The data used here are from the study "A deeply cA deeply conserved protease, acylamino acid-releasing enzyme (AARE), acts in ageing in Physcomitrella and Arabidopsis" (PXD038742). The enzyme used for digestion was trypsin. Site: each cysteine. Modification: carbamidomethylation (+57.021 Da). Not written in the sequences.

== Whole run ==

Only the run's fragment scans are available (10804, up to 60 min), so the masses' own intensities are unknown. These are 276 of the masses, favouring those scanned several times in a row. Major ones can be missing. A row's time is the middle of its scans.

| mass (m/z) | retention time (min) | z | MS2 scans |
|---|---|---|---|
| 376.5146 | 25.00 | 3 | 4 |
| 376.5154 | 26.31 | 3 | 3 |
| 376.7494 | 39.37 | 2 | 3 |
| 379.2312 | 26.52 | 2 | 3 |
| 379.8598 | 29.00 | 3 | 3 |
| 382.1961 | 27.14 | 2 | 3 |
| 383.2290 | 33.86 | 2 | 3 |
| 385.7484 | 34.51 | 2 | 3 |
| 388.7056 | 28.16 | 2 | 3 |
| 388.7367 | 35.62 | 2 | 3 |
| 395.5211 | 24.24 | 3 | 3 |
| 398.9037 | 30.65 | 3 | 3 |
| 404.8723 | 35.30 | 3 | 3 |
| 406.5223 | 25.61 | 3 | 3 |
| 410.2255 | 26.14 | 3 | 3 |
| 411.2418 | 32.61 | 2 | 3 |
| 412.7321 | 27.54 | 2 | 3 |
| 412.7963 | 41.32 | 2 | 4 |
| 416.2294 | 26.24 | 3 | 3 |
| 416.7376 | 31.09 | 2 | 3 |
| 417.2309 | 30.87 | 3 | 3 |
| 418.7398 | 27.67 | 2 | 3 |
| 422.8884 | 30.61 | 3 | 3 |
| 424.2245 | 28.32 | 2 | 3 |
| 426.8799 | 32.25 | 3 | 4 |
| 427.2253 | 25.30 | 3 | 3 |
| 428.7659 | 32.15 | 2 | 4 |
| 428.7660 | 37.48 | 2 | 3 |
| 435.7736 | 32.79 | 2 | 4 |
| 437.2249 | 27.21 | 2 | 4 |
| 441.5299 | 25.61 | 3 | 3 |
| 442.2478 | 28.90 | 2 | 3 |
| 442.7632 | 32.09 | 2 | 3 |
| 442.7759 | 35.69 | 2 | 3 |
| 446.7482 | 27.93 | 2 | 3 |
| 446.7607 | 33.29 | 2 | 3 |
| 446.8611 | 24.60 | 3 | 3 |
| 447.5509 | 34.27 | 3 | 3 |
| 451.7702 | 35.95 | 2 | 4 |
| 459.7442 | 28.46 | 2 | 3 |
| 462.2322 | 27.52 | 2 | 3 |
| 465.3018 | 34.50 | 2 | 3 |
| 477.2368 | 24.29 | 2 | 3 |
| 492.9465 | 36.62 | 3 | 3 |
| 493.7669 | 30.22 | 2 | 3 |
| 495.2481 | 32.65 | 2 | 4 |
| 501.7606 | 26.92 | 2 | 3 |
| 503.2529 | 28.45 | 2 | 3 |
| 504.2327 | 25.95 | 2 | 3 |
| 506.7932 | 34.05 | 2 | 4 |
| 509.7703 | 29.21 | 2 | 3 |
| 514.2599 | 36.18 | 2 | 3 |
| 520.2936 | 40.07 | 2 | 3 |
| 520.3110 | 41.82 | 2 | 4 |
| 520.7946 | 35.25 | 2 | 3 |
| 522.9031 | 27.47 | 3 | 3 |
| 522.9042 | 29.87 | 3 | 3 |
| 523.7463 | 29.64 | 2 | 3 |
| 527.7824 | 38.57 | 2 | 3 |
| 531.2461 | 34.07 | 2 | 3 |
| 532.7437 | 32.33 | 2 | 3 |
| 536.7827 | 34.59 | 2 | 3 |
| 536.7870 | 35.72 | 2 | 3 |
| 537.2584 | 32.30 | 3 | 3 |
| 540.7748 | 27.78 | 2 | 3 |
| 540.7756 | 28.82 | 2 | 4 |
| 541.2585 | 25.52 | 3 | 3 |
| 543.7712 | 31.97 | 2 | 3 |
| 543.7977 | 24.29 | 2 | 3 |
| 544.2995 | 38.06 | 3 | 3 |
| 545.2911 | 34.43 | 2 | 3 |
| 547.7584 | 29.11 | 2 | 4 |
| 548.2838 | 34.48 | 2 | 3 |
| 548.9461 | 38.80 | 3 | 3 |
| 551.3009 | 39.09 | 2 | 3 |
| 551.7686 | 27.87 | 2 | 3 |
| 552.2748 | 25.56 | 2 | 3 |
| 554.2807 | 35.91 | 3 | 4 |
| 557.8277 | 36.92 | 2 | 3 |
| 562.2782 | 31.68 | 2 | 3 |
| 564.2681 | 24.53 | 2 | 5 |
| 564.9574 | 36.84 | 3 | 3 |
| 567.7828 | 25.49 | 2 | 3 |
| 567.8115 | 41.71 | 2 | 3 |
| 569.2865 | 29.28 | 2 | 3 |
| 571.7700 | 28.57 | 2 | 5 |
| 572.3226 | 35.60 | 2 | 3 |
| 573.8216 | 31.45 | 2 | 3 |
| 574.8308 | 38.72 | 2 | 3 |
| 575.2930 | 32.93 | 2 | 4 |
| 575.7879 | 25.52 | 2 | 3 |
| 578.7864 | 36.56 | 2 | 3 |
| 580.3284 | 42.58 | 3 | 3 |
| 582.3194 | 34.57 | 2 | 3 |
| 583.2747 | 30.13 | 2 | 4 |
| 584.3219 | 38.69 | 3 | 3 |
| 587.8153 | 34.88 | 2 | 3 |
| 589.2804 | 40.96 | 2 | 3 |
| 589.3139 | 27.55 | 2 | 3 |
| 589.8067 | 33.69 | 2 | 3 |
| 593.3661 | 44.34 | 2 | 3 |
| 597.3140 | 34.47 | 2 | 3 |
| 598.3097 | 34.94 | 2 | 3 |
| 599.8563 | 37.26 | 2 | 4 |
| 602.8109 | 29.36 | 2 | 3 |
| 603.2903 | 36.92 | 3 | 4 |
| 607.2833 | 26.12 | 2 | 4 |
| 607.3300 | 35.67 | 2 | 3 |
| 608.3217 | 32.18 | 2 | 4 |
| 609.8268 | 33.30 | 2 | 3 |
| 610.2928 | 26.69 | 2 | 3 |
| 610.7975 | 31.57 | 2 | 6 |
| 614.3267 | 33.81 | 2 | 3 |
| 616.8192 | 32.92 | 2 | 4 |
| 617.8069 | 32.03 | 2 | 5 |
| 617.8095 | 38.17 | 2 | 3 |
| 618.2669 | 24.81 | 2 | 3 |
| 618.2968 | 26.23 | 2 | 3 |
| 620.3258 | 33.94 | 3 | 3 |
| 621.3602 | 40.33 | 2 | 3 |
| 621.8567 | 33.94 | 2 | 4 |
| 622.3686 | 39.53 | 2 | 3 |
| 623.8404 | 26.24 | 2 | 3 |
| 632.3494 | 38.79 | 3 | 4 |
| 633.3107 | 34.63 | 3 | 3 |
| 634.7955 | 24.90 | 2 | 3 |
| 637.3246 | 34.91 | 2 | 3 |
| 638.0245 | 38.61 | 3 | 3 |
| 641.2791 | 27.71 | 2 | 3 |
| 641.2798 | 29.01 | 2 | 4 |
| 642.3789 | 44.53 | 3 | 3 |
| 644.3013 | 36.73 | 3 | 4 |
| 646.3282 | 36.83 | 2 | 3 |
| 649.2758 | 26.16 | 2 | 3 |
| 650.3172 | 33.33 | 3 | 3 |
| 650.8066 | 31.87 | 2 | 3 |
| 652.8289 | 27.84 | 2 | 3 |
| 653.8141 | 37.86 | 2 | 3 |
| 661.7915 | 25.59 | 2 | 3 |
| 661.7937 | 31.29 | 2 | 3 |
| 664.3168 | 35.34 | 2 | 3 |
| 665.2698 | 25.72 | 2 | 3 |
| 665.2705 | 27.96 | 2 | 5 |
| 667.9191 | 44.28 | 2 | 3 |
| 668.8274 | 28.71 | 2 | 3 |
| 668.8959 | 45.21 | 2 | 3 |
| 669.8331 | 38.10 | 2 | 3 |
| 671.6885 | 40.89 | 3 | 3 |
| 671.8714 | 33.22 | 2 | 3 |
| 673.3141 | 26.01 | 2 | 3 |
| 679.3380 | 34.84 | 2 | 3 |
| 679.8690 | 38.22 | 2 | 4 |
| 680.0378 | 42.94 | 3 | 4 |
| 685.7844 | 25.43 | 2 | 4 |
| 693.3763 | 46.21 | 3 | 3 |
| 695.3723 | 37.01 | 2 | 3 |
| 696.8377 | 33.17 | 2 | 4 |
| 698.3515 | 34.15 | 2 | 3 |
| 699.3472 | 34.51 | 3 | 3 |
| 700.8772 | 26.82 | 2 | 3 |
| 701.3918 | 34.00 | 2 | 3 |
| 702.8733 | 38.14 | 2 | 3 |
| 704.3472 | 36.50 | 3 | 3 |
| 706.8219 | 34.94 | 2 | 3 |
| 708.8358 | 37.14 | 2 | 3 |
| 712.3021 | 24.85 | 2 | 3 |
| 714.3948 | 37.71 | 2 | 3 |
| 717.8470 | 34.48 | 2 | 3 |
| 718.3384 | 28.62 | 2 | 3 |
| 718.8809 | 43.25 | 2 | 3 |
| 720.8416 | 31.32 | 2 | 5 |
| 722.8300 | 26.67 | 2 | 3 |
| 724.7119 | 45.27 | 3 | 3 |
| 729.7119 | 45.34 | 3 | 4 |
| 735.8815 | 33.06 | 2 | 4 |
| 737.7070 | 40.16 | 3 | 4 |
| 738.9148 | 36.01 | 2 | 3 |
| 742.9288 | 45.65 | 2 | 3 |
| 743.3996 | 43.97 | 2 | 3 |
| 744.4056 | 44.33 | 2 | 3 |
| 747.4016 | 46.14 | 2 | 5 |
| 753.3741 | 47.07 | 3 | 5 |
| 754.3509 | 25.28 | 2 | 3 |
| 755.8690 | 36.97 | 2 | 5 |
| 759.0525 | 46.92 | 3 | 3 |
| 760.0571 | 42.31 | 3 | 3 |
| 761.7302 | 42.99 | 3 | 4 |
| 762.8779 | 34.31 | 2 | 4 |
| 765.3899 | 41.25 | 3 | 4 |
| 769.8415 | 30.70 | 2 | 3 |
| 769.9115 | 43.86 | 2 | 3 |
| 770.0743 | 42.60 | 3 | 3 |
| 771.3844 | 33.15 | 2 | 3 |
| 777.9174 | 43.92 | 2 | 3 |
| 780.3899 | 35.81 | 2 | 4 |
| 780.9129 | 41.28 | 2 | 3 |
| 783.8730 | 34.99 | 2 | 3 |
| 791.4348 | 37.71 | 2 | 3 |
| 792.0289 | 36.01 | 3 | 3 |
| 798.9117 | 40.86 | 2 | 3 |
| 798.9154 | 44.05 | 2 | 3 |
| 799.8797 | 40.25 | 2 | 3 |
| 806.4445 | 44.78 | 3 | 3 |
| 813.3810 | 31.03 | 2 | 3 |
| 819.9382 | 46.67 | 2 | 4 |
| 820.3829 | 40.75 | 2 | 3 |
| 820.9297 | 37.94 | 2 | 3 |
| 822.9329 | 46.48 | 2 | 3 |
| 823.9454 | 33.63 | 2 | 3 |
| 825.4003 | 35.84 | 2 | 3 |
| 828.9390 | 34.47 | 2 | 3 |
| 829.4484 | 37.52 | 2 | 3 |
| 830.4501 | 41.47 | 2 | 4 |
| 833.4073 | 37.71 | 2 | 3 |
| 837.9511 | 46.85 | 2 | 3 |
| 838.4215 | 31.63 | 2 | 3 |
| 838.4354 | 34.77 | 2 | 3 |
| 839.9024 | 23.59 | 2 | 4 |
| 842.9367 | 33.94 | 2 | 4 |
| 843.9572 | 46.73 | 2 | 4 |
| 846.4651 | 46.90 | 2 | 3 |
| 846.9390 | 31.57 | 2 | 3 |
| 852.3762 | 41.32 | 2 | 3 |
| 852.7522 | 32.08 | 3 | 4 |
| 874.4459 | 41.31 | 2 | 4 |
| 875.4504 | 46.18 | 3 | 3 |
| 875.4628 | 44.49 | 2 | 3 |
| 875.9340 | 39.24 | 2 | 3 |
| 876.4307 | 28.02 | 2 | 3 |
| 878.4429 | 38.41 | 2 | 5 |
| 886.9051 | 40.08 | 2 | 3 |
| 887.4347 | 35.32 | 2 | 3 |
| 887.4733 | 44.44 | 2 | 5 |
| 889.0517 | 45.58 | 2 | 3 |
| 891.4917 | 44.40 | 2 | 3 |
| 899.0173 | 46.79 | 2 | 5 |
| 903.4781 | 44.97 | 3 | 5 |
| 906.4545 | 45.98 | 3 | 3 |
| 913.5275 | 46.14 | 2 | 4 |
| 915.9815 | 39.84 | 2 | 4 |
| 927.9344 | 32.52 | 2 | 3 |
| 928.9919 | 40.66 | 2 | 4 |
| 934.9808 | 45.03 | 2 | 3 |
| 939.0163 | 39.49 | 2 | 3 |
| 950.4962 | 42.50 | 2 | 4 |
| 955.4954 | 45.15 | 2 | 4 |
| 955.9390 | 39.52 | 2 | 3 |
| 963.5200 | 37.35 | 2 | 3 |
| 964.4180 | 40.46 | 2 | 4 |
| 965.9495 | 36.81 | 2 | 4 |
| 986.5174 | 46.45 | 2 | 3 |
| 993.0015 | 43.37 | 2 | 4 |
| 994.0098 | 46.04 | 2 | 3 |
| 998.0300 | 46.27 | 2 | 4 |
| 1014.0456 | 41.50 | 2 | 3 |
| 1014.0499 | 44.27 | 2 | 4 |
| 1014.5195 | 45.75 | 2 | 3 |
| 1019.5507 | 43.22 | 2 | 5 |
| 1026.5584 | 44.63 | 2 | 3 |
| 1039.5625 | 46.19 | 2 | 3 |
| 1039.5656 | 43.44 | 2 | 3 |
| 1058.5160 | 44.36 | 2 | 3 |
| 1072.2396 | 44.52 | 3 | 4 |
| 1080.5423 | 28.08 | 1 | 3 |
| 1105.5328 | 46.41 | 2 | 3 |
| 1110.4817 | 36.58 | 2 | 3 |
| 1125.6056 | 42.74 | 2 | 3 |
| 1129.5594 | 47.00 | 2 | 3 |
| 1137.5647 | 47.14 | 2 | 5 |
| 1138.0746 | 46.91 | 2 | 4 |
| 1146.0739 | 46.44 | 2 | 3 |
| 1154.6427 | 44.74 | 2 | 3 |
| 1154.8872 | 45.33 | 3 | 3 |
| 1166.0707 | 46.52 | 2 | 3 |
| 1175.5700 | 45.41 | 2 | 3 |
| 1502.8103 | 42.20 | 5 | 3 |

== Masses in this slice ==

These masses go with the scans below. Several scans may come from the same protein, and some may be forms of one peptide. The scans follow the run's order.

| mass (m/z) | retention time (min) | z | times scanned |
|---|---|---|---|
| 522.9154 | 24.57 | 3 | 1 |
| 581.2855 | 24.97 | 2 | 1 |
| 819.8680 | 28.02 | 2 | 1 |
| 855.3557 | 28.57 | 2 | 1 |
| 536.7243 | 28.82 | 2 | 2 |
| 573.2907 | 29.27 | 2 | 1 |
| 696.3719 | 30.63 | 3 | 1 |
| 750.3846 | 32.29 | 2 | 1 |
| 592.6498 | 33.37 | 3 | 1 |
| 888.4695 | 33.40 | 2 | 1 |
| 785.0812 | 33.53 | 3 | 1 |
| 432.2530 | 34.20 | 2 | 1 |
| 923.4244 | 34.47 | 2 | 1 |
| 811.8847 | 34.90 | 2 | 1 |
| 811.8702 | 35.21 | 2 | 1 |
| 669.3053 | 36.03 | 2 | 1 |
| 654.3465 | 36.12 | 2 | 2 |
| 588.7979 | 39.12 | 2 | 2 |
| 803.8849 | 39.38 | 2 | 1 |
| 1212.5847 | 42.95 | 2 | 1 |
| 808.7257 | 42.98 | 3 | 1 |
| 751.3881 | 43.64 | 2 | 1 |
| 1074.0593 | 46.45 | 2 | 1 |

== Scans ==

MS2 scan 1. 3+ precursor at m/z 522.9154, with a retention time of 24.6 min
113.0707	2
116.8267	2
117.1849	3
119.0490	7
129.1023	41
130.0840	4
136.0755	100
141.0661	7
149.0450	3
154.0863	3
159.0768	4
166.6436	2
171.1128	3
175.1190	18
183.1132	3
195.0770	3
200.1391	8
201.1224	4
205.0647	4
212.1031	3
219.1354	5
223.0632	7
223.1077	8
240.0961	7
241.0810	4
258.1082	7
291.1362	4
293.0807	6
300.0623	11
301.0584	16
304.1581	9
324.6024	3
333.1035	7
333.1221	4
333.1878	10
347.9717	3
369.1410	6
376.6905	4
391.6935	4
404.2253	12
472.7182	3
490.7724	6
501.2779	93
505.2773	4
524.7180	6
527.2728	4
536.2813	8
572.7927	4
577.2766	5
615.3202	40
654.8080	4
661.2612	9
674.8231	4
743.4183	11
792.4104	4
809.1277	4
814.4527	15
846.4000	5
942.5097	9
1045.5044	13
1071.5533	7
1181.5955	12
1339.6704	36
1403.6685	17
Fragment ions:
- 175.12: y1 +R
- 333.19: y3 +SA
- 404.23: y4 +A
- 501.28: y5 +P
- 615.32: y6 +N
- 743.42: y7 +K
- 814.45: y8 +A
- 942.51: y9 +Q
- 1071.55: y10 +E
- 536.28: y10 2+
- 1403.67: y13 +GM[Oxidation]Q
- 527.27: y10-H2O 2+
- 1181.60: y11-H2O
- 1339.67: y13-CH4SO
- 141.07: internal AS-H2O
- 159.08: internal AS
- 200.14: internal AK
- 205.06: internal GM[Oxidation]
- 212.10: internal NP
- 240.10: internal QE-H2O
- 258.11: internal QE
- 333.12: internal GM[Oxidation]Q
- 136.08: Y immonium
First choice: YGM[Oxidation]QEQAKNPASAR (99%)

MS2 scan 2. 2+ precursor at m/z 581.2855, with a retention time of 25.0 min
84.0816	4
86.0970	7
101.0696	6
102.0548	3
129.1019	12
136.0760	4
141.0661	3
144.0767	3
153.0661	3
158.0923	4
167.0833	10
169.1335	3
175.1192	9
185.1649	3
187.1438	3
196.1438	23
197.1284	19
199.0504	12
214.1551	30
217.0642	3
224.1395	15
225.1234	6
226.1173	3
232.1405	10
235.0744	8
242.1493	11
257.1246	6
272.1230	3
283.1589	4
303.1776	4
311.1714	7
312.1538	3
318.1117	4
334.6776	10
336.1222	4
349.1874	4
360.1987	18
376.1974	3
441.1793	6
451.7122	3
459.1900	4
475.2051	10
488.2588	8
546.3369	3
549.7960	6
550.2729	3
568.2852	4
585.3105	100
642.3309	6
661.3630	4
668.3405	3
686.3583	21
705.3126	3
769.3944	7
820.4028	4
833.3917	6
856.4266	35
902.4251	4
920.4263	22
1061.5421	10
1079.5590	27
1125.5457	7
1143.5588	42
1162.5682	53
Fragment ions:
- 175.12: y1 +R
- 232.14: y2 +G
- 303.18: y3 +A
- 360.20: y4 +G
- 488.26: y5 +Q
- 585.31: y6 +P
- 686.36: y7 +T
- 833.39: y8 +M[Oxidation]
- 920.43: y9 +S
- 242.15: b2 +QL
- 158.09: y1-NH3
- 568.29: y6-NH3
- 334.68: y7-H2O 2+
- 769.39: y8-CH4SO
- 856.43: y9-CH4SO
- 451.71: y9-H2O 2+
- 224.14: b2-H2O
- 225.12: b2-NH3
- 311.17: b3-H2O
- 312.15: b3-NH3
- 459.19: b4-NH3
- 101.07: a1
- 214.16: a2
- 217.06: internal SM[Oxidation]-H2O
- 226.12: internal PQ
- 235.07: internal SM[Oxidation]
- 257.12: internal QGA
- 318.11: internal SM[Oxidation]T-H2O
- 336.12: internal SM[Oxidation]T
- 86.10: L/I immonium
First choice: QLSM[Oxidation]TPQGAGR (99%)

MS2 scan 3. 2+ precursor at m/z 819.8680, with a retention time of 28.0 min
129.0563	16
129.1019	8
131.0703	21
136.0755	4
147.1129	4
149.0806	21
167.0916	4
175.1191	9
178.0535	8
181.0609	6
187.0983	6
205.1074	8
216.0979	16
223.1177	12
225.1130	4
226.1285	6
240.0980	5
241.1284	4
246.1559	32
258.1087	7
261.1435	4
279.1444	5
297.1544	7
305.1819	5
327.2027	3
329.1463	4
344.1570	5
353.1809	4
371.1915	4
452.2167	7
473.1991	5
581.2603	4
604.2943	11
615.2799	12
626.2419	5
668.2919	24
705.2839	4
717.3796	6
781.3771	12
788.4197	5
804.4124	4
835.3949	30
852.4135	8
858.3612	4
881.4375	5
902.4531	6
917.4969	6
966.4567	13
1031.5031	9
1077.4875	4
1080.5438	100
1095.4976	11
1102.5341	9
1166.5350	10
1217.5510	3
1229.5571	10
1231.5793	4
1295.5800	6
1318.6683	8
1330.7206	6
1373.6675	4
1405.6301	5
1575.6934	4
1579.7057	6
Fragment ions:
- 147.11: y1 +K
- 305.18: y3 +TG
- 452.22: y4 +M[Oxidation]
- 581.26: y5 +E
- 668.29: y6 +S
- 781.38: y7 +I
- 852.41: y8 +A
- 966.46: y9 +N
- 1095.50: y10 +E
- 1166.54: y11 +A
- 1295.58: y12 +E
- 216.10: b2 +SQ
- 344.16: b3 +Q
- 473.20: b4 +E
- 858.36: b8
- 129.10: y1-H2O
- 604.29: y6-CH4SO
- 717.38: y7-CH4SO
- 788.42: y8-CH4SO
- 835.39: y8-NH3
- 902.45: y9-CH4SO
- 1031.50: y10-CH4SO
- 1077.49: y10-H2O
- 1102.53: y11-CH4SO
- 1231.58: y12-CH4SO
- 1405.63: y13-H2O
- 329.15: internal QEA
First choice: SQQEAENAISEM[Oxidation]TGK (99%)

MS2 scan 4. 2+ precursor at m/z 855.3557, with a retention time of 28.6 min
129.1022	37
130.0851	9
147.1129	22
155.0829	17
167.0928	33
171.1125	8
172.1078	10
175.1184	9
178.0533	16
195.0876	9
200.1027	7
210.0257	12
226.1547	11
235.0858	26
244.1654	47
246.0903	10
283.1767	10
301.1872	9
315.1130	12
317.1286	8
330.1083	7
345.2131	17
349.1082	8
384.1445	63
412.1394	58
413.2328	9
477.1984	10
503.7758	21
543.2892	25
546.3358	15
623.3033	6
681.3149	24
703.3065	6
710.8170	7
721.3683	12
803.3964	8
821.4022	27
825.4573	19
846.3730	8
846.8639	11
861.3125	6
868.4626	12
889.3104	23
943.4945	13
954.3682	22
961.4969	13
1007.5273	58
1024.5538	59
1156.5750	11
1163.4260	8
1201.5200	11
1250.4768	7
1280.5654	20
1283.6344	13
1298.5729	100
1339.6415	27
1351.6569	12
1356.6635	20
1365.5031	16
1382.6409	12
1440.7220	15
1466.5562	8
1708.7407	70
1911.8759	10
Fragment ions:
- 147.11: y1 +K
- 244.17: y2 +P
- 345.21: y3 +T
- 623.30: y5 +YD
- 821.40: y7 +PT
- 1201.52: y10 +GCY
- 1298.57: y11 +P
- 412.14: b4
- 889.31: b8
- 1250.48: b11 +PTY
- 1365.50: b12 +D
- 1466.56: b13 +T
- 129.10: y1-H2O
- 130.09: y1-NH3
- 226.15: y2-H2O
- 803.40: y7-H2O
- 1280.57: y11-H2O
- 384.14: a4
- 861.31: a8
- 315.11: internal PGC
- 477.20: internal PTYD
First choice: GCGHPGCYPTYDTPK (99%)

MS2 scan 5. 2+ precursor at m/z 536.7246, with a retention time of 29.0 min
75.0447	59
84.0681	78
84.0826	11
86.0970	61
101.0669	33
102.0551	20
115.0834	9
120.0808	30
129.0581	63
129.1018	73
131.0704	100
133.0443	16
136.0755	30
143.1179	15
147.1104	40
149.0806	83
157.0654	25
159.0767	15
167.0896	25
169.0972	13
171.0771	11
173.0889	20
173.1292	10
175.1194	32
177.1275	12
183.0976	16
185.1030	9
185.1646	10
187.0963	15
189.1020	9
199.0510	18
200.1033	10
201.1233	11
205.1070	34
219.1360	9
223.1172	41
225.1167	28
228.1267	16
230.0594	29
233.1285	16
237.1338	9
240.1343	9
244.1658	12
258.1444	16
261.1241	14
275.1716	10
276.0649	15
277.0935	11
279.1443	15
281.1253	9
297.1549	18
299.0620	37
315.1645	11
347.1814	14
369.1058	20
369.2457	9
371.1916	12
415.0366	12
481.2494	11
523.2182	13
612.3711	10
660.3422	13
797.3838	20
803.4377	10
Fragment ions:
- 147.11: y1 +K
- 275.17: y2 +Q
- 797.38: y6
- 276.06: b2 +CD
- 129.10: y1-H2O
- 258.14: y2-NH3
- 133.04: a1
- 120.08: F immonium
- 136.08: Y immonium
First choice: CDPYFDQK (90%)

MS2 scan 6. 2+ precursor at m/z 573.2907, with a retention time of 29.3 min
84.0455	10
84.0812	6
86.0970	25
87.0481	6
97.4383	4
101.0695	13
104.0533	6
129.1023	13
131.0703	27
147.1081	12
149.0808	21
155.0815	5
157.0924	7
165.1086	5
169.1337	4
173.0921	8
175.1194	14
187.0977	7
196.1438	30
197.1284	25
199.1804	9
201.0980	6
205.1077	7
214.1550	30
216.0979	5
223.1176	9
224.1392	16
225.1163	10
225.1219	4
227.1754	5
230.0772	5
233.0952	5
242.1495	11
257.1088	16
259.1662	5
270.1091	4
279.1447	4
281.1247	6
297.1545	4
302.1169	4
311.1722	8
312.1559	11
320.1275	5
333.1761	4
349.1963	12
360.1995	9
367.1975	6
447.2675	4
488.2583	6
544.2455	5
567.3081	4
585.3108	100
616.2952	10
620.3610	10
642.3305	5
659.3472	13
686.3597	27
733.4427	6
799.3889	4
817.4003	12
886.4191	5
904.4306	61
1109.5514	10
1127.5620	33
Against scan 2, this peptide measures about 15.99 Da lighter. Shared peaks include scan 2's b2, y1, y4, y5, y6 and y7. Shifted by that mass: scan 2's y8 to 817.40, y9 to 904.43.
Fragment ions:
- 175.12: y1 +R
- 360.20: y4 +GAG
- 488.26: y5 +Q
- 585.31: y6 +P
- 686.36: y7 +T
- 817.40: y8 +M
- 904.43: y9 +S
- 242.15: b2 +QL
- 799.39: y8-H2O
- 886.42: y9-H2O
- 224.14: b2-H2O
- 225.12: b2-NH3
- 311.17: b3-H2O
- 312.16: b3-NH3
- 544.25: b5-NH3
- 101.07: a1
- 214.16: a2
- 233.10: internal MT
- 302.12: internal SMT-H2O
- 320.13: internal SMT
- 84.05: Q-NH3 immonium
- 86.10: L/I immonium
- 104.05: M immonium
First choice: QLSMTPQGAGR (99%)

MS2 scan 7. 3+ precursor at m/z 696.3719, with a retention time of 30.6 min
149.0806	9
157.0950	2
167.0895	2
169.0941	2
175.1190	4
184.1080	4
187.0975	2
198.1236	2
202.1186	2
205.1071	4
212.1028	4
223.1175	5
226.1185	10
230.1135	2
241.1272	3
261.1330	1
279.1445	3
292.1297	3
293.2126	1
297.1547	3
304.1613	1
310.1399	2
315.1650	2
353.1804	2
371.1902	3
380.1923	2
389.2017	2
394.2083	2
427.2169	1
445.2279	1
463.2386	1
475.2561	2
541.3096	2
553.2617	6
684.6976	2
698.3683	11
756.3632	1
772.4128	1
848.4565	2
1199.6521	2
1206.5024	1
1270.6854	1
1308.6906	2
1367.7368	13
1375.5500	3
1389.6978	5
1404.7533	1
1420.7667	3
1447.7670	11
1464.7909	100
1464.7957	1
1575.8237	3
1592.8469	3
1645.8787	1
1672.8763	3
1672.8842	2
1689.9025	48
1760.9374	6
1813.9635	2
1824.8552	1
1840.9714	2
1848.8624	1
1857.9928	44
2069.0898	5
Fragment ions:
- 175.12: y1 +R
- 541.31: y5
- 1199.65: y11
- 1270.69: y12 +A
- 1367.74: y13 +P
- 1464.79: y14 +P
- 1592.85: y15 +Q
- 1689.90: y16 +P
- 1760.94: y17 +A
- 1857.99: y18 +P
- 230.11: b2 +QT
- 1447.77: y14-NH3
- 1575.82: y15-NH3
- 1672.88: y16-NH3
- 1840.97: y18-NH3
- 212.10: b2-H2O
- 310.14: b3-NH3
- 380.19: b4-H2O
- 202.12: a2
- 198.12: internal PQ-CO
- 226.12: internal PQ
- 297.15: internal APQ
- 353.18: internal PPAS
- 394.21: internal PAPQ
First choice: QTPAPQPPASVTSQRPTPAR (99%)

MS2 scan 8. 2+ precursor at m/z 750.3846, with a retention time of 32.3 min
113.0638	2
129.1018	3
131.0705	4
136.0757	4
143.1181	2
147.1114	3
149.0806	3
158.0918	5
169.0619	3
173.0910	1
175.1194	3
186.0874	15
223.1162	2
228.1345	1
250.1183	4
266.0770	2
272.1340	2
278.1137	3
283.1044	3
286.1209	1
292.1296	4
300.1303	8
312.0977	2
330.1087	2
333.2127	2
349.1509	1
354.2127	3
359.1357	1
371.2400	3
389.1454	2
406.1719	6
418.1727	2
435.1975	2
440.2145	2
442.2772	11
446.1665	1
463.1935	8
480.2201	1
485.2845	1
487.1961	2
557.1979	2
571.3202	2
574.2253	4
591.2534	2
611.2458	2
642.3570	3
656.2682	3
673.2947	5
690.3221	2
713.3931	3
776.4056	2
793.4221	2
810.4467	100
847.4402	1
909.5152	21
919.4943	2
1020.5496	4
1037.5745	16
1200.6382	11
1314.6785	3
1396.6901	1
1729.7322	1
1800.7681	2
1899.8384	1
Fragment ions:
- 175.12: y1 +R
- 371.24: y3 +PV
- 442.28: y4 +A
- 571.32: y5 +E
- 642.36: y6 +A
- 713.39: y7 +A
- 810.45: y8 +P
- 909.52: y9 +V
- 1037.57: y10 +Q
- 1200.64: y11 +Y
- 1314.68: y12 +N
- 186.09: b2 +NA
- 300.13: b3 +N
- 463.19: b4 +Y
- 591.25: b5 +Q
- 690.32: b6 +V
- 354.21: y3-NH3
- 793.42: y8-NH3
- 1020.55: y10-NH3
- 169.06: b2-NH3
- 283.10: b3-NH3
- 446.17: b4-NH3
- 574.23: b5-NH3
- 673.29: b6-NH3
- 158.09: a2
- 272.13: a3
- 435.20: a4
- 228.13: internal QV
- 250.12: internal NY-CO
- 278.11: internal NY
- 292.13: internal YQ
- 349.15: internal ANY
- 406.17: internal NYQ
- 440.21: internal PAAEA
- 136.08: Y immonium
First choice: NANYQVPAAEAPVR (99%)

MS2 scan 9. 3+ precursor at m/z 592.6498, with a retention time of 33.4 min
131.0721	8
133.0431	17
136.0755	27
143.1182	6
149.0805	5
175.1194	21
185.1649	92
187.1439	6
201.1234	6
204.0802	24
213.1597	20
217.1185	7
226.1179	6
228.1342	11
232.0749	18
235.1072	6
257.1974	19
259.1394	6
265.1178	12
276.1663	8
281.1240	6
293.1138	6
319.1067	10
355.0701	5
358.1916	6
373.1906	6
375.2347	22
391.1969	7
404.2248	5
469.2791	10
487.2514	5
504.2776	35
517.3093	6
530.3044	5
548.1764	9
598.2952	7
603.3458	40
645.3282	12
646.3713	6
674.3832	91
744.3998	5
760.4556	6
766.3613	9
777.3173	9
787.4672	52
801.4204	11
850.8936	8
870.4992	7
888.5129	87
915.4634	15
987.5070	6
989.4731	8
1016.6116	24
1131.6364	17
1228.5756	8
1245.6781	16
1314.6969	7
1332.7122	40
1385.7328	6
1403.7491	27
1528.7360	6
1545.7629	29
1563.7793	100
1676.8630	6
Fragment ions:
- 175.12: y1 +R
- 276.17: y2 +T
- 375.23: y3 +V
- 504.28: y4 +E
- 603.35: y5 +V
- 674.38: y6 +A
- 787.47: y7 +I
- 888.51: y8 +T
- 1016.61: y9 +K
- 1131.64: y10 +D
- 1245.68: y11 +N
- 1332.71: y12 +S
- 1403.75: y13 +A
- 1563.78: y14 +C
- 1676.86: y15 +I
- 213.16: b2 +VI
- 373.19: b3 +C
- 989.47: b9
- 801.42: b15 2+
- 259.14: y2-NH3
- 487.25: y4-NH3
- 870.50: y8-H2O
- 1314.70: y12-H2O
- 1385.73: y13-H2O
- 1545.76: y14-H2O
- 185.16: a2
- 201.12: internal VT
- 204.08: internal CA-CO
- 232.07: internal CA
- 319.11: internal CAS
- 133.04: C(cam) immonium
First choice: VICASNDKTIAVEVTR (99%)

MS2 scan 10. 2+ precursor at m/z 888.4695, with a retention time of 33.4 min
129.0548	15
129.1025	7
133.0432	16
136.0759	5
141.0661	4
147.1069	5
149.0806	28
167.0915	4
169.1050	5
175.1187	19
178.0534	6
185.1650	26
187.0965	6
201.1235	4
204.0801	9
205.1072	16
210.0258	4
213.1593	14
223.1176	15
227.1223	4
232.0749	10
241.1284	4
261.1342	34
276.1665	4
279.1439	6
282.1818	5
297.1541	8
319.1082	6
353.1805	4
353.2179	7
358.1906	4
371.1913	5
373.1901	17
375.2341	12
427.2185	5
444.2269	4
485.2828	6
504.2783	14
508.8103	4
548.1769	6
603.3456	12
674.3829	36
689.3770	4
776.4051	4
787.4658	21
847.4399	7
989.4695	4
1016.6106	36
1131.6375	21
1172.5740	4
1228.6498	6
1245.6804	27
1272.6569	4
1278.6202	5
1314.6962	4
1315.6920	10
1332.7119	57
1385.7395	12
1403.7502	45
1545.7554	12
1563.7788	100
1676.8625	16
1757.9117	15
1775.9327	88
Same neutral mass as scan 9, in a different charge state and at about the same time. The peaks in common include that scan's y7, y9, y10, y11, y12, y13, y14 and y15.
Fragment ions:
- 175.12: y1 +R
- 276.17: y2 +T
- 375.23: y3 +V
- 504.28: y4 +E
- 603.35: y5 +V
- 674.38: y6 +A
- 787.47: y7 +I
- 1016.61: y9 +KT
- 508.81: y9 2+
- 1131.64: y10 +D
- 1245.68: y11 +N
- 1332.71: y12 +S
- 1403.75: y13 +A
- 1563.78: y14 +C
- 1676.86: y15 +I
- 213.16: b2 +VI
- 373.19: b3 +C
- 444.23: b4 +A
- 989.47: b9
- 1272.66: b12 +IAV
- 1228.65: y11-NH3
- 1314.70: y12-H2O
- 1315.69: y12-NH3
- 1385.74: y13-H2O
- 1545.76: y14-H2O
- 185.17: a2
- 1775.93: precursor
- 201.12: internal VT
- 204.08: internal CA-CO
- 232.07: internal CA
- 319.11: internal CAS
- 133.04: C(cam) immonium
First choice: VICASNDKTIAVEVTR (99%)

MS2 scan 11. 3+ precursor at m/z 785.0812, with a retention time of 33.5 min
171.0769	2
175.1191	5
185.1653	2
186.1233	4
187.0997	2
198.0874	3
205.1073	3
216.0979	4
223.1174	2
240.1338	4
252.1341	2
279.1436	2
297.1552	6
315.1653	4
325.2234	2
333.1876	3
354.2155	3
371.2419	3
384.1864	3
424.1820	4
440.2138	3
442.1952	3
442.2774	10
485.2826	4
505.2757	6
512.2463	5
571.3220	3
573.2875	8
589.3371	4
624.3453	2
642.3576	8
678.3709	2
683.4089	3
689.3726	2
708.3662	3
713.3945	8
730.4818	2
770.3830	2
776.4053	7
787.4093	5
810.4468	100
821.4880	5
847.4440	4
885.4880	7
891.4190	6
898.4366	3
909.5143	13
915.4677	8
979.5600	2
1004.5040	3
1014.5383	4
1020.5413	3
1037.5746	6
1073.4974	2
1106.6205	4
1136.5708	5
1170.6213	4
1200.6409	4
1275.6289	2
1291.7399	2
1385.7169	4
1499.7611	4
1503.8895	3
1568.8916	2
Relative to scan 8, this peptide measures about 853.47 Da heavier. Recurring here: that scan's y4, y5, y6, y7, y8, y9, y10 and y11.
Fragment ions:
- 175.12: y1 +R
- 371.24: y3 +PV
- 186.12: y3 2+
- 442.28: y4 +A
- 571.32: y5 +E
- 642.36: y6 +A
- 713.39: y7 +A
- 810.45: y8 +P
- 909.51: y9 +V
- 1037.57: y10 +Q
- 1200.64: y11 +Y
- 1385.72: y13 +AN
- 1499.76: y14 +N
- 216.10: b2 +QS
- 315.17: b3 +V
- 354.22: y3-NH3
- 624.35: y6-H2O
- 1020.54: y10-NH3
- 198.09: b2-H2O
- 297.16: b3-H2O
- 384.19: b4-H2O
- 442.20: b5-NH3
- 512.25: b6-H2O
- 708.37: b8-H2O
- 1136.57: b12-NH3
- 847.44: b17-H2O 2+
- 240.13: internal PAA
- 325.22: internal PVK
- 440.21: internal PAAEA
First choice: QSVSGAPVKNANYQVPAAEAPVR (99%)

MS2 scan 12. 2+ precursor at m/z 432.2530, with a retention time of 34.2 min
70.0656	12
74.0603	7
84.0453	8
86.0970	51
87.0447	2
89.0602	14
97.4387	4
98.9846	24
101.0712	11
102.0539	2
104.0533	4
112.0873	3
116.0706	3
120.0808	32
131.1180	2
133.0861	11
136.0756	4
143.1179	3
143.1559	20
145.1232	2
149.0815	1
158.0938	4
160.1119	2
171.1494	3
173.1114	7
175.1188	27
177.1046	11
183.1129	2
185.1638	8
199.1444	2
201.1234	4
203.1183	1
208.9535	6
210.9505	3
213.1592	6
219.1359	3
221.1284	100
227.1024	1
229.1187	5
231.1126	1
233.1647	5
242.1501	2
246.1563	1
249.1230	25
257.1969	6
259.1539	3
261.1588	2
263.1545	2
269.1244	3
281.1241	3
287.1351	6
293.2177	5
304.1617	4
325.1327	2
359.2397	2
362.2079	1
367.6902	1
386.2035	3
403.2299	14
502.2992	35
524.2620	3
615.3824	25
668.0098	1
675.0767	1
Fragment ions:
- 175.12: y1 +R
- 304.16: y2 +E
- 403.23: y3 +V
- 502.30: y4 +V
- 615.38: y5 +I
- 249.12: b2 +TF
- 362.21: b3 +I
- 158.09: y1-NH3
- 287.14: y2-NH3
- 386.20: y3-NH3
- 231.11: b2-H2O
- 74.06: a1
- 221.13: a2
- 171.15: internal VV-CO
- 185.16: internal IV-CO
- 199.14: internal VV
- 201.12: internal VE-CO
- 213.16: internal IV
- 229.12: internal VE
- 233.16: internal FI-CO
- 261.16: internal FI
- 84.05: E-H2O immonium
- 86.10: L/I immonium
- 102.05: E immonium
- 112.09: R-NH3 immonium
- 120.08: F immonium
First choice: TFIVVER (99%)

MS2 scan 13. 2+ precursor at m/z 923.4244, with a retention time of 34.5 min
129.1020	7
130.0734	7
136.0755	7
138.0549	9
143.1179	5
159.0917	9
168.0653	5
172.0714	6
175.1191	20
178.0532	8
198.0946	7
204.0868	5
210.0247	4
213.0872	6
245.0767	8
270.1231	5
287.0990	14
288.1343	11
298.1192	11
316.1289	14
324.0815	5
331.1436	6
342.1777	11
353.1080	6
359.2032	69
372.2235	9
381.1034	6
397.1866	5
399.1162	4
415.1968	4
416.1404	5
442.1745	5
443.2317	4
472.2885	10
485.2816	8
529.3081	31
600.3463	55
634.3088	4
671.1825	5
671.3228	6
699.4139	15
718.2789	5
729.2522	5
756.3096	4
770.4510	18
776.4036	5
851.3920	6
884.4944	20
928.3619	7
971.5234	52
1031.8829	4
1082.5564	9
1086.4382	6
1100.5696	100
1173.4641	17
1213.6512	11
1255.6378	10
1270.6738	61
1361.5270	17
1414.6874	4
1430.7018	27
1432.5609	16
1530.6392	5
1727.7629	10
Fragment ions:
- 175.12: y1 +R
- 359.20: y3 +PS
- 472.29: y4 +L
- 529.31: y5 +G
- 600.35: y6 +A
- 699.41: y7 +V
- 770.45: y8 +A
- 884.49: y9 +N
- 971.52: y10 +S
- 1100.57: y11 +E
- 1213.65: y12 +I
- 1270.67: y13 +G
- 1430.70: y14 +C
- 172.07: b2 +GN
- 287.10: b3 +D
- 416.14: b4 +E
- 342.18: y3-NH3
- 1082.56: y11-H2O
- 399.12: b4-NH3
- 729.25: b7-NH3
- 245.08: internal DE
- 331.14: internal CGI
First choice: GNDECGIESNAVAGLPSR (99%)

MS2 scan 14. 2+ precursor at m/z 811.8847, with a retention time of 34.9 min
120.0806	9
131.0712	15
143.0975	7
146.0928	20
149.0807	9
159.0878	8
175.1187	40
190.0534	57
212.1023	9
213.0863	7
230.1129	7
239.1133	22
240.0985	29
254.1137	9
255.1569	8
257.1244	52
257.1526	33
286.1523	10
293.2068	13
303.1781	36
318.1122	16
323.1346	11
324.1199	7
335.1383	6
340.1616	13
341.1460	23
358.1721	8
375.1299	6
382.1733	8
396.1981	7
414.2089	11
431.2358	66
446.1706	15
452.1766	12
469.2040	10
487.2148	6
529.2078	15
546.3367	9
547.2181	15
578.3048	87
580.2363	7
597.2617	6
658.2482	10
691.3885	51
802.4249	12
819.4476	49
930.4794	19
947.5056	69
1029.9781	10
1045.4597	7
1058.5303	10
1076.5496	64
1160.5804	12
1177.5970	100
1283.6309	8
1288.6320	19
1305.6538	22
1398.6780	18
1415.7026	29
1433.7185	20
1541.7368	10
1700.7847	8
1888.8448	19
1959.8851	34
Fragment ions:
- 175.12: y1 +R
- 303.18: y2 +Q
- 431.24: y3 +Q
- 578.30: y4 +F
- 691.39: y5 +L
- 819.45: y6 +Q
- 947.51: y7 +Q
- 1076.55: y8 +E
- 1177.60: y9 +T
- 1305.65: y10 +Q
- 1433.72: y11 +Q
- 190.05: b1 +[Acetyl]-M[Oxidation]
- 318.11: b2 +Q
- 446.17: b3 +Q
- 547.22: b4 +T
- 1045.46: b8
- 286.15: y2-NH3
- 414.21: y3-NH3
- 802.42: y6-NH3
- 930.48: y7-NH3
- 1058.53: y8-H2O
- 1160.58: y9-NH3
- 1288.63: y10-NH3
- 1415.70: y11-H2O
- 254.11: b2-CH4SO
- 382.17: b3-CH4SO
- 529.21: b4-H2O
- 658.25: b5-H2O
- 212.10: internal QT-H2O
- 230.11: internal QT
- 257.12: internal QQ
- 340.16: internal QQT-H2O
- 358.17: internal QQT
- 487.21: internal QQTE
- 120.08: F immonium
First choice: [Acetyl]-M[Oxidation]QQTEQQLFQQR (99%)

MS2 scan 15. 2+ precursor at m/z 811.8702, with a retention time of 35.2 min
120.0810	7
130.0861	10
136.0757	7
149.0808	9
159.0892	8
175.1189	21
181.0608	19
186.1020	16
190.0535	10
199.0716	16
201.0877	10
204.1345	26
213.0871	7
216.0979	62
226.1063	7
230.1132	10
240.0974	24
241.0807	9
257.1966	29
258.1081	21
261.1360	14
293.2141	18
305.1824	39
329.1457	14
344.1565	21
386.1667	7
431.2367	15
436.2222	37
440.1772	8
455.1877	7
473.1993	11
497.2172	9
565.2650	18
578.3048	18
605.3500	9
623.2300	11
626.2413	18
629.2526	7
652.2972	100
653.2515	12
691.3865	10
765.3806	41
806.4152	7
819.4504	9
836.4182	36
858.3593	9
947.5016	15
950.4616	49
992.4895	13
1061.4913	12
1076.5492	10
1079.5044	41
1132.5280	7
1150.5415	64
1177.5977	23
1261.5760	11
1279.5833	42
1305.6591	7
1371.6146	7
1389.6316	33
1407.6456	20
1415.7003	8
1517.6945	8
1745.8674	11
Compared with scan 3, this peptide measures about 16.00 Da lighter. The peaks in common include that scan's b2, b3, b4, b8 and y3. Shifted by that mass: scan 3's y4 to 436.22, y5 to 565.27, y6 to 652.30, y7 to 765.38, y8 to 836.42.
Fragment ions:
- 204.13: y2 +GK
- 305.18: y3 +T
- 436.22: y4 +M
- 565.27: y5 +E
- 652.30: y6 +S
- 765.38: y7 +I
- 836.42: y8 +A
- 950.46: y9 +N
- 1079.50: y10 +E
- 1150.54: y11 +A
- 1279.58: y12 +E
- 1407.65: y13 +Q
- 216.10: b2 +SQ
- 344.16: b3 +Q
- 473.20: b4 +E
- 858.36: b8
- 130.09: y1-NH3
- 1061.49: y10-H2O
- 1132.53: y11-H2O
- 1261.58: y12-H2O
- 1389.63: y13-H2O
- 1517.69: y14-H2O
- 199.07: b2-NH3
- 455.19: b4-H2O
- 201.09: internal EA
- 230.11: internal QE-CO
- 240.10: internal QE-H2O
- 258.11: internal QE
- 329.15: internal QEA
- 386.17: internal QQE
First choice: SQQEAENAISEMTGK (99%)

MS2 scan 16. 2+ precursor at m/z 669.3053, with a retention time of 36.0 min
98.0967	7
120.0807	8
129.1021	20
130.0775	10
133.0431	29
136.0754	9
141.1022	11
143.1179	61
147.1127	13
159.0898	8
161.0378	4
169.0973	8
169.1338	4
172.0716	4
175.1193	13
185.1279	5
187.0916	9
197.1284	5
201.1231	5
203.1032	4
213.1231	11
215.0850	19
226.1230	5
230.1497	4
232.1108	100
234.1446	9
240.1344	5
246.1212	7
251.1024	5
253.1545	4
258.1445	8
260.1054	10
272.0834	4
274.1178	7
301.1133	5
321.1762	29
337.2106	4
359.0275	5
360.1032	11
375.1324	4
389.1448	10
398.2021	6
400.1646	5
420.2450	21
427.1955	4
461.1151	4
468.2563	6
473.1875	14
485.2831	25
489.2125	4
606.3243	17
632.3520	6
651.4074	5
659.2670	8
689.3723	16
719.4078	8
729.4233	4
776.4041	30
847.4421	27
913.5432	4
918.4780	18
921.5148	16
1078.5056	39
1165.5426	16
Fragment ions:
- 147.11: y1 +K
- 234.14: y2 +S
- 321.18: y3 +S
- 420.25: y4 +V
- 606.32: y5 +W
- 719.41: y6 +L
- 1078.51: y9 +DDE
- 260.11: b2 +CV
- 375.13: b3 +D
- 129.10: y1-H2O
- 133.04: a1
- 232.11: a2
- 360.10: internal DDE
- 473.19: internal DDEL
- 159.09: W immonium
First choice: CVDDELWVSSK (99%)

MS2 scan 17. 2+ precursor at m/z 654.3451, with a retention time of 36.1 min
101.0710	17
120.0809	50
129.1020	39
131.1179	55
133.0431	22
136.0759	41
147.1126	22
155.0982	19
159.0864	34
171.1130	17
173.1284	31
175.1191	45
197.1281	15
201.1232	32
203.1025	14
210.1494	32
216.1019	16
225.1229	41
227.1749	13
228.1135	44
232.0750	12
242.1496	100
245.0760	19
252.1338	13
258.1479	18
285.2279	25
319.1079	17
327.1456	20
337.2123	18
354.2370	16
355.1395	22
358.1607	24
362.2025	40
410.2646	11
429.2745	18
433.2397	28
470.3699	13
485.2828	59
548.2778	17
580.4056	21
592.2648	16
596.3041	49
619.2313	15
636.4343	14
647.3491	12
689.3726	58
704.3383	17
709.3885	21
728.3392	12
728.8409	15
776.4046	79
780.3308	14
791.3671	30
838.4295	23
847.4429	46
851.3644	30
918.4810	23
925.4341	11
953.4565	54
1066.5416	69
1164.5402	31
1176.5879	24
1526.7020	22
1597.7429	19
Fragment ions:
- 147.11: y1 +K
- 362.20: y3 +SQ
- 433.24: y4 +A
- 596.30: y5 +Y
- 709.39: y6 +I
- 838.43: y7 +E
- 953.46: y8 +D
- 1066.54: y9 +I
- 242.15: b2 +IQ
- 129.10: y1-H2O
- 258.15: y2-NH3
- 1176.59: y10-H2O
- 225.12: b2-NH3
- 358.16: internal IDE
- 101.07: Q immonium
- 136.08: Y immonium
First choice: IQIDEIYASQK (99%)

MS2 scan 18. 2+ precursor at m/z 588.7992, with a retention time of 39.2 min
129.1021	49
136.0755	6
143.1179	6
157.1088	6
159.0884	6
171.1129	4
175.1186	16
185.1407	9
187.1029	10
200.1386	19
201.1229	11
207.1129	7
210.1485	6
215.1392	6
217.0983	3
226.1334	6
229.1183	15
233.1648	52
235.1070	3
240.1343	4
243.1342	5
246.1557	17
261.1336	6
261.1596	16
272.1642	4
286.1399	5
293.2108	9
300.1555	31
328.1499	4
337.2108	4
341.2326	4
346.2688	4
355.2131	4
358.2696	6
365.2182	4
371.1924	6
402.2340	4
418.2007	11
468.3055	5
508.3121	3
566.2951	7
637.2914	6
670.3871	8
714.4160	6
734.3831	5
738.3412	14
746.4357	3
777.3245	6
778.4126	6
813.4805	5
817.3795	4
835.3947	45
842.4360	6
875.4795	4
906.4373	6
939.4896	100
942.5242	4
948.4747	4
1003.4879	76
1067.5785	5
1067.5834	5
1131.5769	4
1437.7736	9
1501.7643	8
Fragment ions:
- 175.12: y1 +R
- 246.16: y2 +A
- 637.29: y5 +EFD
- 738.34: y6 +T
- 835.39: y7 +P
- 418.20: y7 2+
- 948.47: y8 +L
- 229.12: b2 +LD
- 157.11: y1-H2O
- 817.38: y7-H2O
- 201.12: a2
First choice: LDLPTEFDAR (99%)

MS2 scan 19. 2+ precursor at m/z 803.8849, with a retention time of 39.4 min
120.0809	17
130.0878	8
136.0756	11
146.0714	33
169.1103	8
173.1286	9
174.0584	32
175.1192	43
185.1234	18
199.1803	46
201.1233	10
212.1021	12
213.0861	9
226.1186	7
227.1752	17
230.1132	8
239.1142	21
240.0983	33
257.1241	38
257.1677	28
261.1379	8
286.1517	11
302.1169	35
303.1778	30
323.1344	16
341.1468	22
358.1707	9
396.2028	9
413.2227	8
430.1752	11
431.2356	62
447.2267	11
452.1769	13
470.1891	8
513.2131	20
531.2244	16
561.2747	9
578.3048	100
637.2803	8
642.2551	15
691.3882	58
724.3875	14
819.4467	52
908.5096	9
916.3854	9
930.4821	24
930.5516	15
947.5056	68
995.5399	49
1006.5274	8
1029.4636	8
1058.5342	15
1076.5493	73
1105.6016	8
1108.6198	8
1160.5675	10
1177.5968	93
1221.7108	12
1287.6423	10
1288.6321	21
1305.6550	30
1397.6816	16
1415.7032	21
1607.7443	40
Relative to scan 14, this peptide measures about 16.00 Da lighter. Recurring here: that scan's y3, y4, y5, y6, y7, y8, y9 and y10. Moved by the same mass: that scan's b1 to 174.06, b2 to 302.12, b3 to 430.18, b4 to 531.22, b8 to 1029.46.
Fragment ions:
- 175.12: y1 +R
- 303.18: y2 +Q
- 431.24: y3 +Q
- 578.30: y4 +F
- 691.39: y5 +L
- 819.45: y6 +Q
- 947.51: y7 +Q
- 1076.55: y8 +E
- 1177.60: y9 +T
- 1305.66: y10 +Q
- 174.06: b1 +[Acetyl]-M
- 302.12: b2 +Q
- 430.18: b3 +Q
- 531.22: b4 +T
- 916.39: b7 +EQQ
- 1029.46: b8 +L
- 286.15: y2-NH3
- 413.22: y3-H2O
- 561.27: y4-NH3
- 930.48: y7-NH3
- 1058.53: y8-H2O
- 1160.57: y9-NH3
- 1287.64: y10-H2O
- 1288.63: y10-NH3
- 1415.70: y11-H2O
- 513.21: b4-H2O
- 642.26: b5-H2O
- 212.10: internal QT-H2O
- 230.11: internal QT
- 257.12: internal QQ
- 358.17: internal QQT
- 120.08: F immonium
First choice: [Acetyl]-MQQTEQQLFQQR (99%)

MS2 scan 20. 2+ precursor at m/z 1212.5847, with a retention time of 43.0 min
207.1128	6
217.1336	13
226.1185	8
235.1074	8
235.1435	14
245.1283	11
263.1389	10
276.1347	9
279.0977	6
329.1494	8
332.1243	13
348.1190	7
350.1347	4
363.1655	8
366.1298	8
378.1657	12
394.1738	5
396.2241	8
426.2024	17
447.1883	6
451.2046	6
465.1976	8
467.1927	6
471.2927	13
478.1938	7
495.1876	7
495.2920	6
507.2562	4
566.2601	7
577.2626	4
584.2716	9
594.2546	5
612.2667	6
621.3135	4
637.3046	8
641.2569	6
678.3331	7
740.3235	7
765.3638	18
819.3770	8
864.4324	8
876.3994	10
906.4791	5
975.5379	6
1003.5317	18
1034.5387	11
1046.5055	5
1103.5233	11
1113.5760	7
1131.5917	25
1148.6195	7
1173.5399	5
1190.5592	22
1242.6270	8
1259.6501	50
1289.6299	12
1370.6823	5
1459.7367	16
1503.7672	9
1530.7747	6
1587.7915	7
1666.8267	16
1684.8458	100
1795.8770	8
Fragment ions:
- 329.15: y2 +FY
- 426.20: y3 +P
- 819.38: y6 +HQQ
- 876.40: y7 +G
- 1046.51: y9 +GL
- 1103.52: y10 +G
- 1190.56: y11 +S
- 1289.63: y12 +V
- 1459.74: y14 +GL
- 1530.77: y15 +A
- 1587.79: y16 +G
- 1684.85: y17 +P
- 263.14: b2 +VY
- 378.17: b3 +D
- 465.20: b4 +S
- 612.27: b5 +F
- 740.32: b6 +Q
- 1173.54: y11-NH3
- 1666.83: y17-H2O
- 1795.88: y18-NH3
- 245.13: b2-H2O
- 447.19: b4-H2O
- 594.25: b5-H2O
- 235.14: a2
- 584.27: a5
- 207.11: internal SF-CO
- 226.12: internal QP
- 235.11: internal SF
- 276.13: internal FQ
- 279.10: internal YD
- 332.12: internal DSF-H2O
- 348.12: internal YDS-H2O
- 350.13: internal DSF
- 363.17: internal SFQ
- 366.13: internal YDS
- 396.22: internal PGAGL
- 451.20: internal GHQQ
- 478.19: internal DSFQ
- 495.29: internal PGAGLV
First choice: VYDSFQPGAGLVSGGLGHQQPFY (99%)

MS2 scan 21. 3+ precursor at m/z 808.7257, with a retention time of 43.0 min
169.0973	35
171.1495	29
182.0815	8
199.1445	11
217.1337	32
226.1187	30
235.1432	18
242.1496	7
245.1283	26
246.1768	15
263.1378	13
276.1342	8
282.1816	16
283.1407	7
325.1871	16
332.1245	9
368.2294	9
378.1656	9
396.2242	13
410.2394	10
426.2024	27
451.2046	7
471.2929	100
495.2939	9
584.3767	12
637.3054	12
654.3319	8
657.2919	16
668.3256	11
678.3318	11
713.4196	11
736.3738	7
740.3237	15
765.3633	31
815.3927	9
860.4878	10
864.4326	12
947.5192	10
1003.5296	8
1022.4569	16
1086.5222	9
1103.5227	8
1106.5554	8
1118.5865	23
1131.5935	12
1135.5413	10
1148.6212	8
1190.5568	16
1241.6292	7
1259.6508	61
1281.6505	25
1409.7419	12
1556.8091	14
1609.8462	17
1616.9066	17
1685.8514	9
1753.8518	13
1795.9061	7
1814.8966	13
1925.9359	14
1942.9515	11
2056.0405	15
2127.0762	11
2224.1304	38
Same neutral mass as scan 20, at another charge and at about the same time. The peaks in common include scan 20's b2, b3, b6, y3, y10 and y11.
Fragment ions:
- 182.08: y1 +Y
- 426.20: y3 +PF
- 1103.52: y10
- 1190.56: y11 +S
- 263.14: b2 +VY
- 378.17: b3 +D
- 740.32: b6 +SFQ
- 1022.46: b10
- 1135.54: b11 +L
- 1942.95: y19-NH3
- 245.13: b2-H2O
- 235.14: a2
First choice: VYDSFQPGAGLVSGGLGHQQPFY (90%)
Another precursor seems to contribute: VVPALQEEFKYGNSFEIPQVK [z=3] - b2 199.14, y4 471.29, y5 584.38, y6 713.42, y7 860.49, y8 947.52, y10 1118.59, y11 1281.65, y12 1409.74, y13 1556.81, y14 1685.85, y15 1814.90, y17 2056.04, y18 2127.08, y19 2224.13

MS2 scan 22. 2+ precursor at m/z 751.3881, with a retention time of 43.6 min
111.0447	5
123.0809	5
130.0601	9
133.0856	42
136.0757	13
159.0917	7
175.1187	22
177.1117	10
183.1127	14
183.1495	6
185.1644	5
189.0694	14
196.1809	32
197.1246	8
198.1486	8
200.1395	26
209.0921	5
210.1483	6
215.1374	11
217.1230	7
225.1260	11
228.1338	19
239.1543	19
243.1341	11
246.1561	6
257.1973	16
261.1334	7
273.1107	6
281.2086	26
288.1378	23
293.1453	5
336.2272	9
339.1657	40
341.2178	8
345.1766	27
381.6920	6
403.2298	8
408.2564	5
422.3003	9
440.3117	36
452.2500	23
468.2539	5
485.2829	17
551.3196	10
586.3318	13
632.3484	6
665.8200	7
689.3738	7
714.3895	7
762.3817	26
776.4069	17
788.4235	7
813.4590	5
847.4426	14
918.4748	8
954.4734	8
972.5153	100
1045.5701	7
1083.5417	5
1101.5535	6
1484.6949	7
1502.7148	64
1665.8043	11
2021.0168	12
Fragment ions:
- 175.12: y1 +R
- 403.23: y3 +VE
- 762.38: y6 +PFD
- 381.69: y6 2+
- 972.52: y8 +PL
- 1101.55: y9 +E
- 189.07: b2 +GM
- 288.14: b3 +V
- 1083.54: y9-H2O
First choice: GMVLEPLPFDVER (99%)

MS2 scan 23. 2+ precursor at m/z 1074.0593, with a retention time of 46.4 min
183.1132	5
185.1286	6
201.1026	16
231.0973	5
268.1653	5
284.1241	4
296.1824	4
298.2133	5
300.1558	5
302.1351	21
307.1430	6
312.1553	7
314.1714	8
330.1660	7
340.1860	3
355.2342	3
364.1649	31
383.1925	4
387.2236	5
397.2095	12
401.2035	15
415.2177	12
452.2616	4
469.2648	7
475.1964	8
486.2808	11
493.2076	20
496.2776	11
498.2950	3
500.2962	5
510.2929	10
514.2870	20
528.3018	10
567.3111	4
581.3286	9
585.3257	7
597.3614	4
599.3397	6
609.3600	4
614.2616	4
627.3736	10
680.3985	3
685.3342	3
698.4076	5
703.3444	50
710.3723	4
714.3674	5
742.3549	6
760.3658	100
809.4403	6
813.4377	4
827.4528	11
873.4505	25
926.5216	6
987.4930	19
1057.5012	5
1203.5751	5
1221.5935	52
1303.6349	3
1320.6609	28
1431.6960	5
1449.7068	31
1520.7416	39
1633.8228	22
Fragment ions:
- 307.14: y2 +CK
- 364.16: y3 +G
- 493.21: y4 +E
- 703.34: y6 +PL
- 760.37: y7 +G
- 873.45: y8 +I
- 987.49: y9 +N
- 1221.59: y11 +FS
- 1320.66: y12 +V
- 1449.71: y13 +E
- 1520.74: y14 +A
- 1633.82: y15 +L
- 330.17: b3 +VTE
- 401.20: b4 +A
- 514.29: b5 +L
- 627.37: b6 +L
- 698.41: b7 +A
- 827.45: b8 +E
- 926.52: b9 +V
- 475.20: y4-H2O
- 685.33: y6-H2O
- 742.35: y7-H2O
- 1057.50: y10-NH3
- 1203.58: y11-H2O
- 1303.63: y12-NH3
- 1431.70: y13-H2O
- 183.11: b2-H2O
- 312.16: b3-H2O
- 383.19: b4-H2O
- 496.28: b5-H2O
- 609.36: b6-H2O
- 680.40: b7-H2O
- 809.44: b8-H2O
- 185.13: internal AL
- 231.10: internal TE
- 268.17: internal IGP
- 284.12: internal TEA-H2O
- 298.21: internal ALL
- 300.16: internal AEV
- 302.14: internal TEA
- 314.17: internal EAL
- 340.19: internal PLE
- 397.21: internal GPLE
- 415.22: internal TEAL
First choice: VTEALLAEVFSNIGPLEGCK (99%)

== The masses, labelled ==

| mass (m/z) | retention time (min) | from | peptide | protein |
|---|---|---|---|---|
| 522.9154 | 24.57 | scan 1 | YGM[Oxidation]QEQAKNPASAR | Uncharacterized protein (A0A2K1KEG0) |
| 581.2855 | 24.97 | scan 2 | QLSM[Oxidation]TPQGAGR | RRM domain-containing protein (A0A2K1L0S1) |
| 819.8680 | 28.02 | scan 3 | SQQEAENAISEM[Oxidation]TGK | RRM domain-containing protein (A0A2K1L0S1) |
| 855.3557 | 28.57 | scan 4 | GCGHPGCYPTYDTPK | Peptidase C1A papain C-terminal domain-containing protein (A9S9A1) |
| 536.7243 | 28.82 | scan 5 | CDPYFDQK | Peptidase C1A papain C-terminal domain-containing protein (A9S9A1) |
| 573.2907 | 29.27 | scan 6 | QLSMTPQGAGR | RRM domain-containing protein (A0A2K1L0S1) |
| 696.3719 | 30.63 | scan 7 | QTPAPQPPASVTSQRPTPAR | Uncharacterized protein (A0A2K1KEG0) |
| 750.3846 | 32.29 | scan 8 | NANYQVPAAEAPVR | Uncharacterized protein (A0A2K1KEG0) |
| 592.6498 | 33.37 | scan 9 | VICASNDKTIAVEVTR | Small ribosomal subunit protein uS17c (A0A2K1L7Z0) |
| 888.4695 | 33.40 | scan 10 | VICASNDKTIAVEVTR | Small ribosomal subunit protein uS17c (A0A2K1L7Z0) |
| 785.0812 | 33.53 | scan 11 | QSVSGAPVKNANYQVPAAEAPVR | Uncharacterized protein (A0A2K1KEG0) |
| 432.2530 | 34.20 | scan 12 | TFIVVER | Small ribosomal subunit protein uS17c (A0A2K1L7Z0) |
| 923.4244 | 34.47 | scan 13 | GNDECGIESNAVAGLPSR | a variant or close relative of Peptidase C1A papain C-terminal domain-containing protein (A9S9A1) |
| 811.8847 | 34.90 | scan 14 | [Acetyl]-M[Oxidation]QQTEQQLFQQR | RRM domain-containing protein (A0A2K1L0S1) |
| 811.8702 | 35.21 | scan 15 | SQQEAENAISEMTGK | RRM domain-containing protein (A0A2K1L0S1) |
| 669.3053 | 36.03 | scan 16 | CVDDELWVSSK | Peptidase C1A papain C-terminal domain-containing protein (A9S9A1) |
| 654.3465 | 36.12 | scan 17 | IQIDEIYASQK | Long-chain-fatty-acid--CoA ligase (A9TF59) |
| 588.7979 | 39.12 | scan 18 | LDLPTEFDAR | Peptidase C1A papain C-terminal domain-containing protein (A9S9A1) |
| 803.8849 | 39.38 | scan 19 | [Acetyl]-MQQTEQQLFQQR | RRM domain-containing protein (A0A2K1L0S1) |
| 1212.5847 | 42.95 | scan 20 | VYDSFQPGAGLVSGGLGHQQPFY | RRM domain-containing protein (A0A2K1L0S1) |
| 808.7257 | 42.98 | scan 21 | VYDSFQPGAGLVSGGLGHQQPFY | RRM domain-containing protein (A0A2K1L0S1) |
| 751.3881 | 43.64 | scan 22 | GMVLEPLPFDVER | Long-chain-fatty-acid--CoA ligase (A9TF59) |
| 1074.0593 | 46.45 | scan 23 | VTEALLAEVFSNIGPLEGCK | RRM domain-containing protein (A0A2K1L0S1) |

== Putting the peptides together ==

- Scans 1, 7, 8 and 11: 4 peptides of Uncharacterized protein (PHYPA_008536, A0A2K1KEG0, Physcomitrium patens). These scans cover residues 137-173 and 206-225 of its 677 residues.
- Scans 2, 3, 6, 14, 15, 19, 20, 21 and 23: 5 peptides of RRM domain-containing protein (LOC112279194, A0A2K1L0S1, Physcomitrium patens). These scans cover residues 1-12, 76-95, 200-214, 402-412 and 440-462 of its 462 residues.
- Scans 4, 5, 13, 16 and 18: 5 peptides of Peptidase C1A papain C-terminal domain-containing protein (LOC112287856, A9S9A1, Physcomitrium patens) or of its close relatives.
- Scans 9, 10 and 12: 2 peptides of Small ribosomal subunit protein uS17c (LOC112277548, A0A2K1L7Z0, Physcomitrium patens). These scans cover residues 56-71 and 116-122 of its 150 residues.
- Scans 17 and 22: 2 peptides of Long-chain-fatty-acid--CoA ligase (LOC112282871, A9TF59, Physcomitrium patens). These scans cover residues 621-633 and 653-663 of its 665 residues.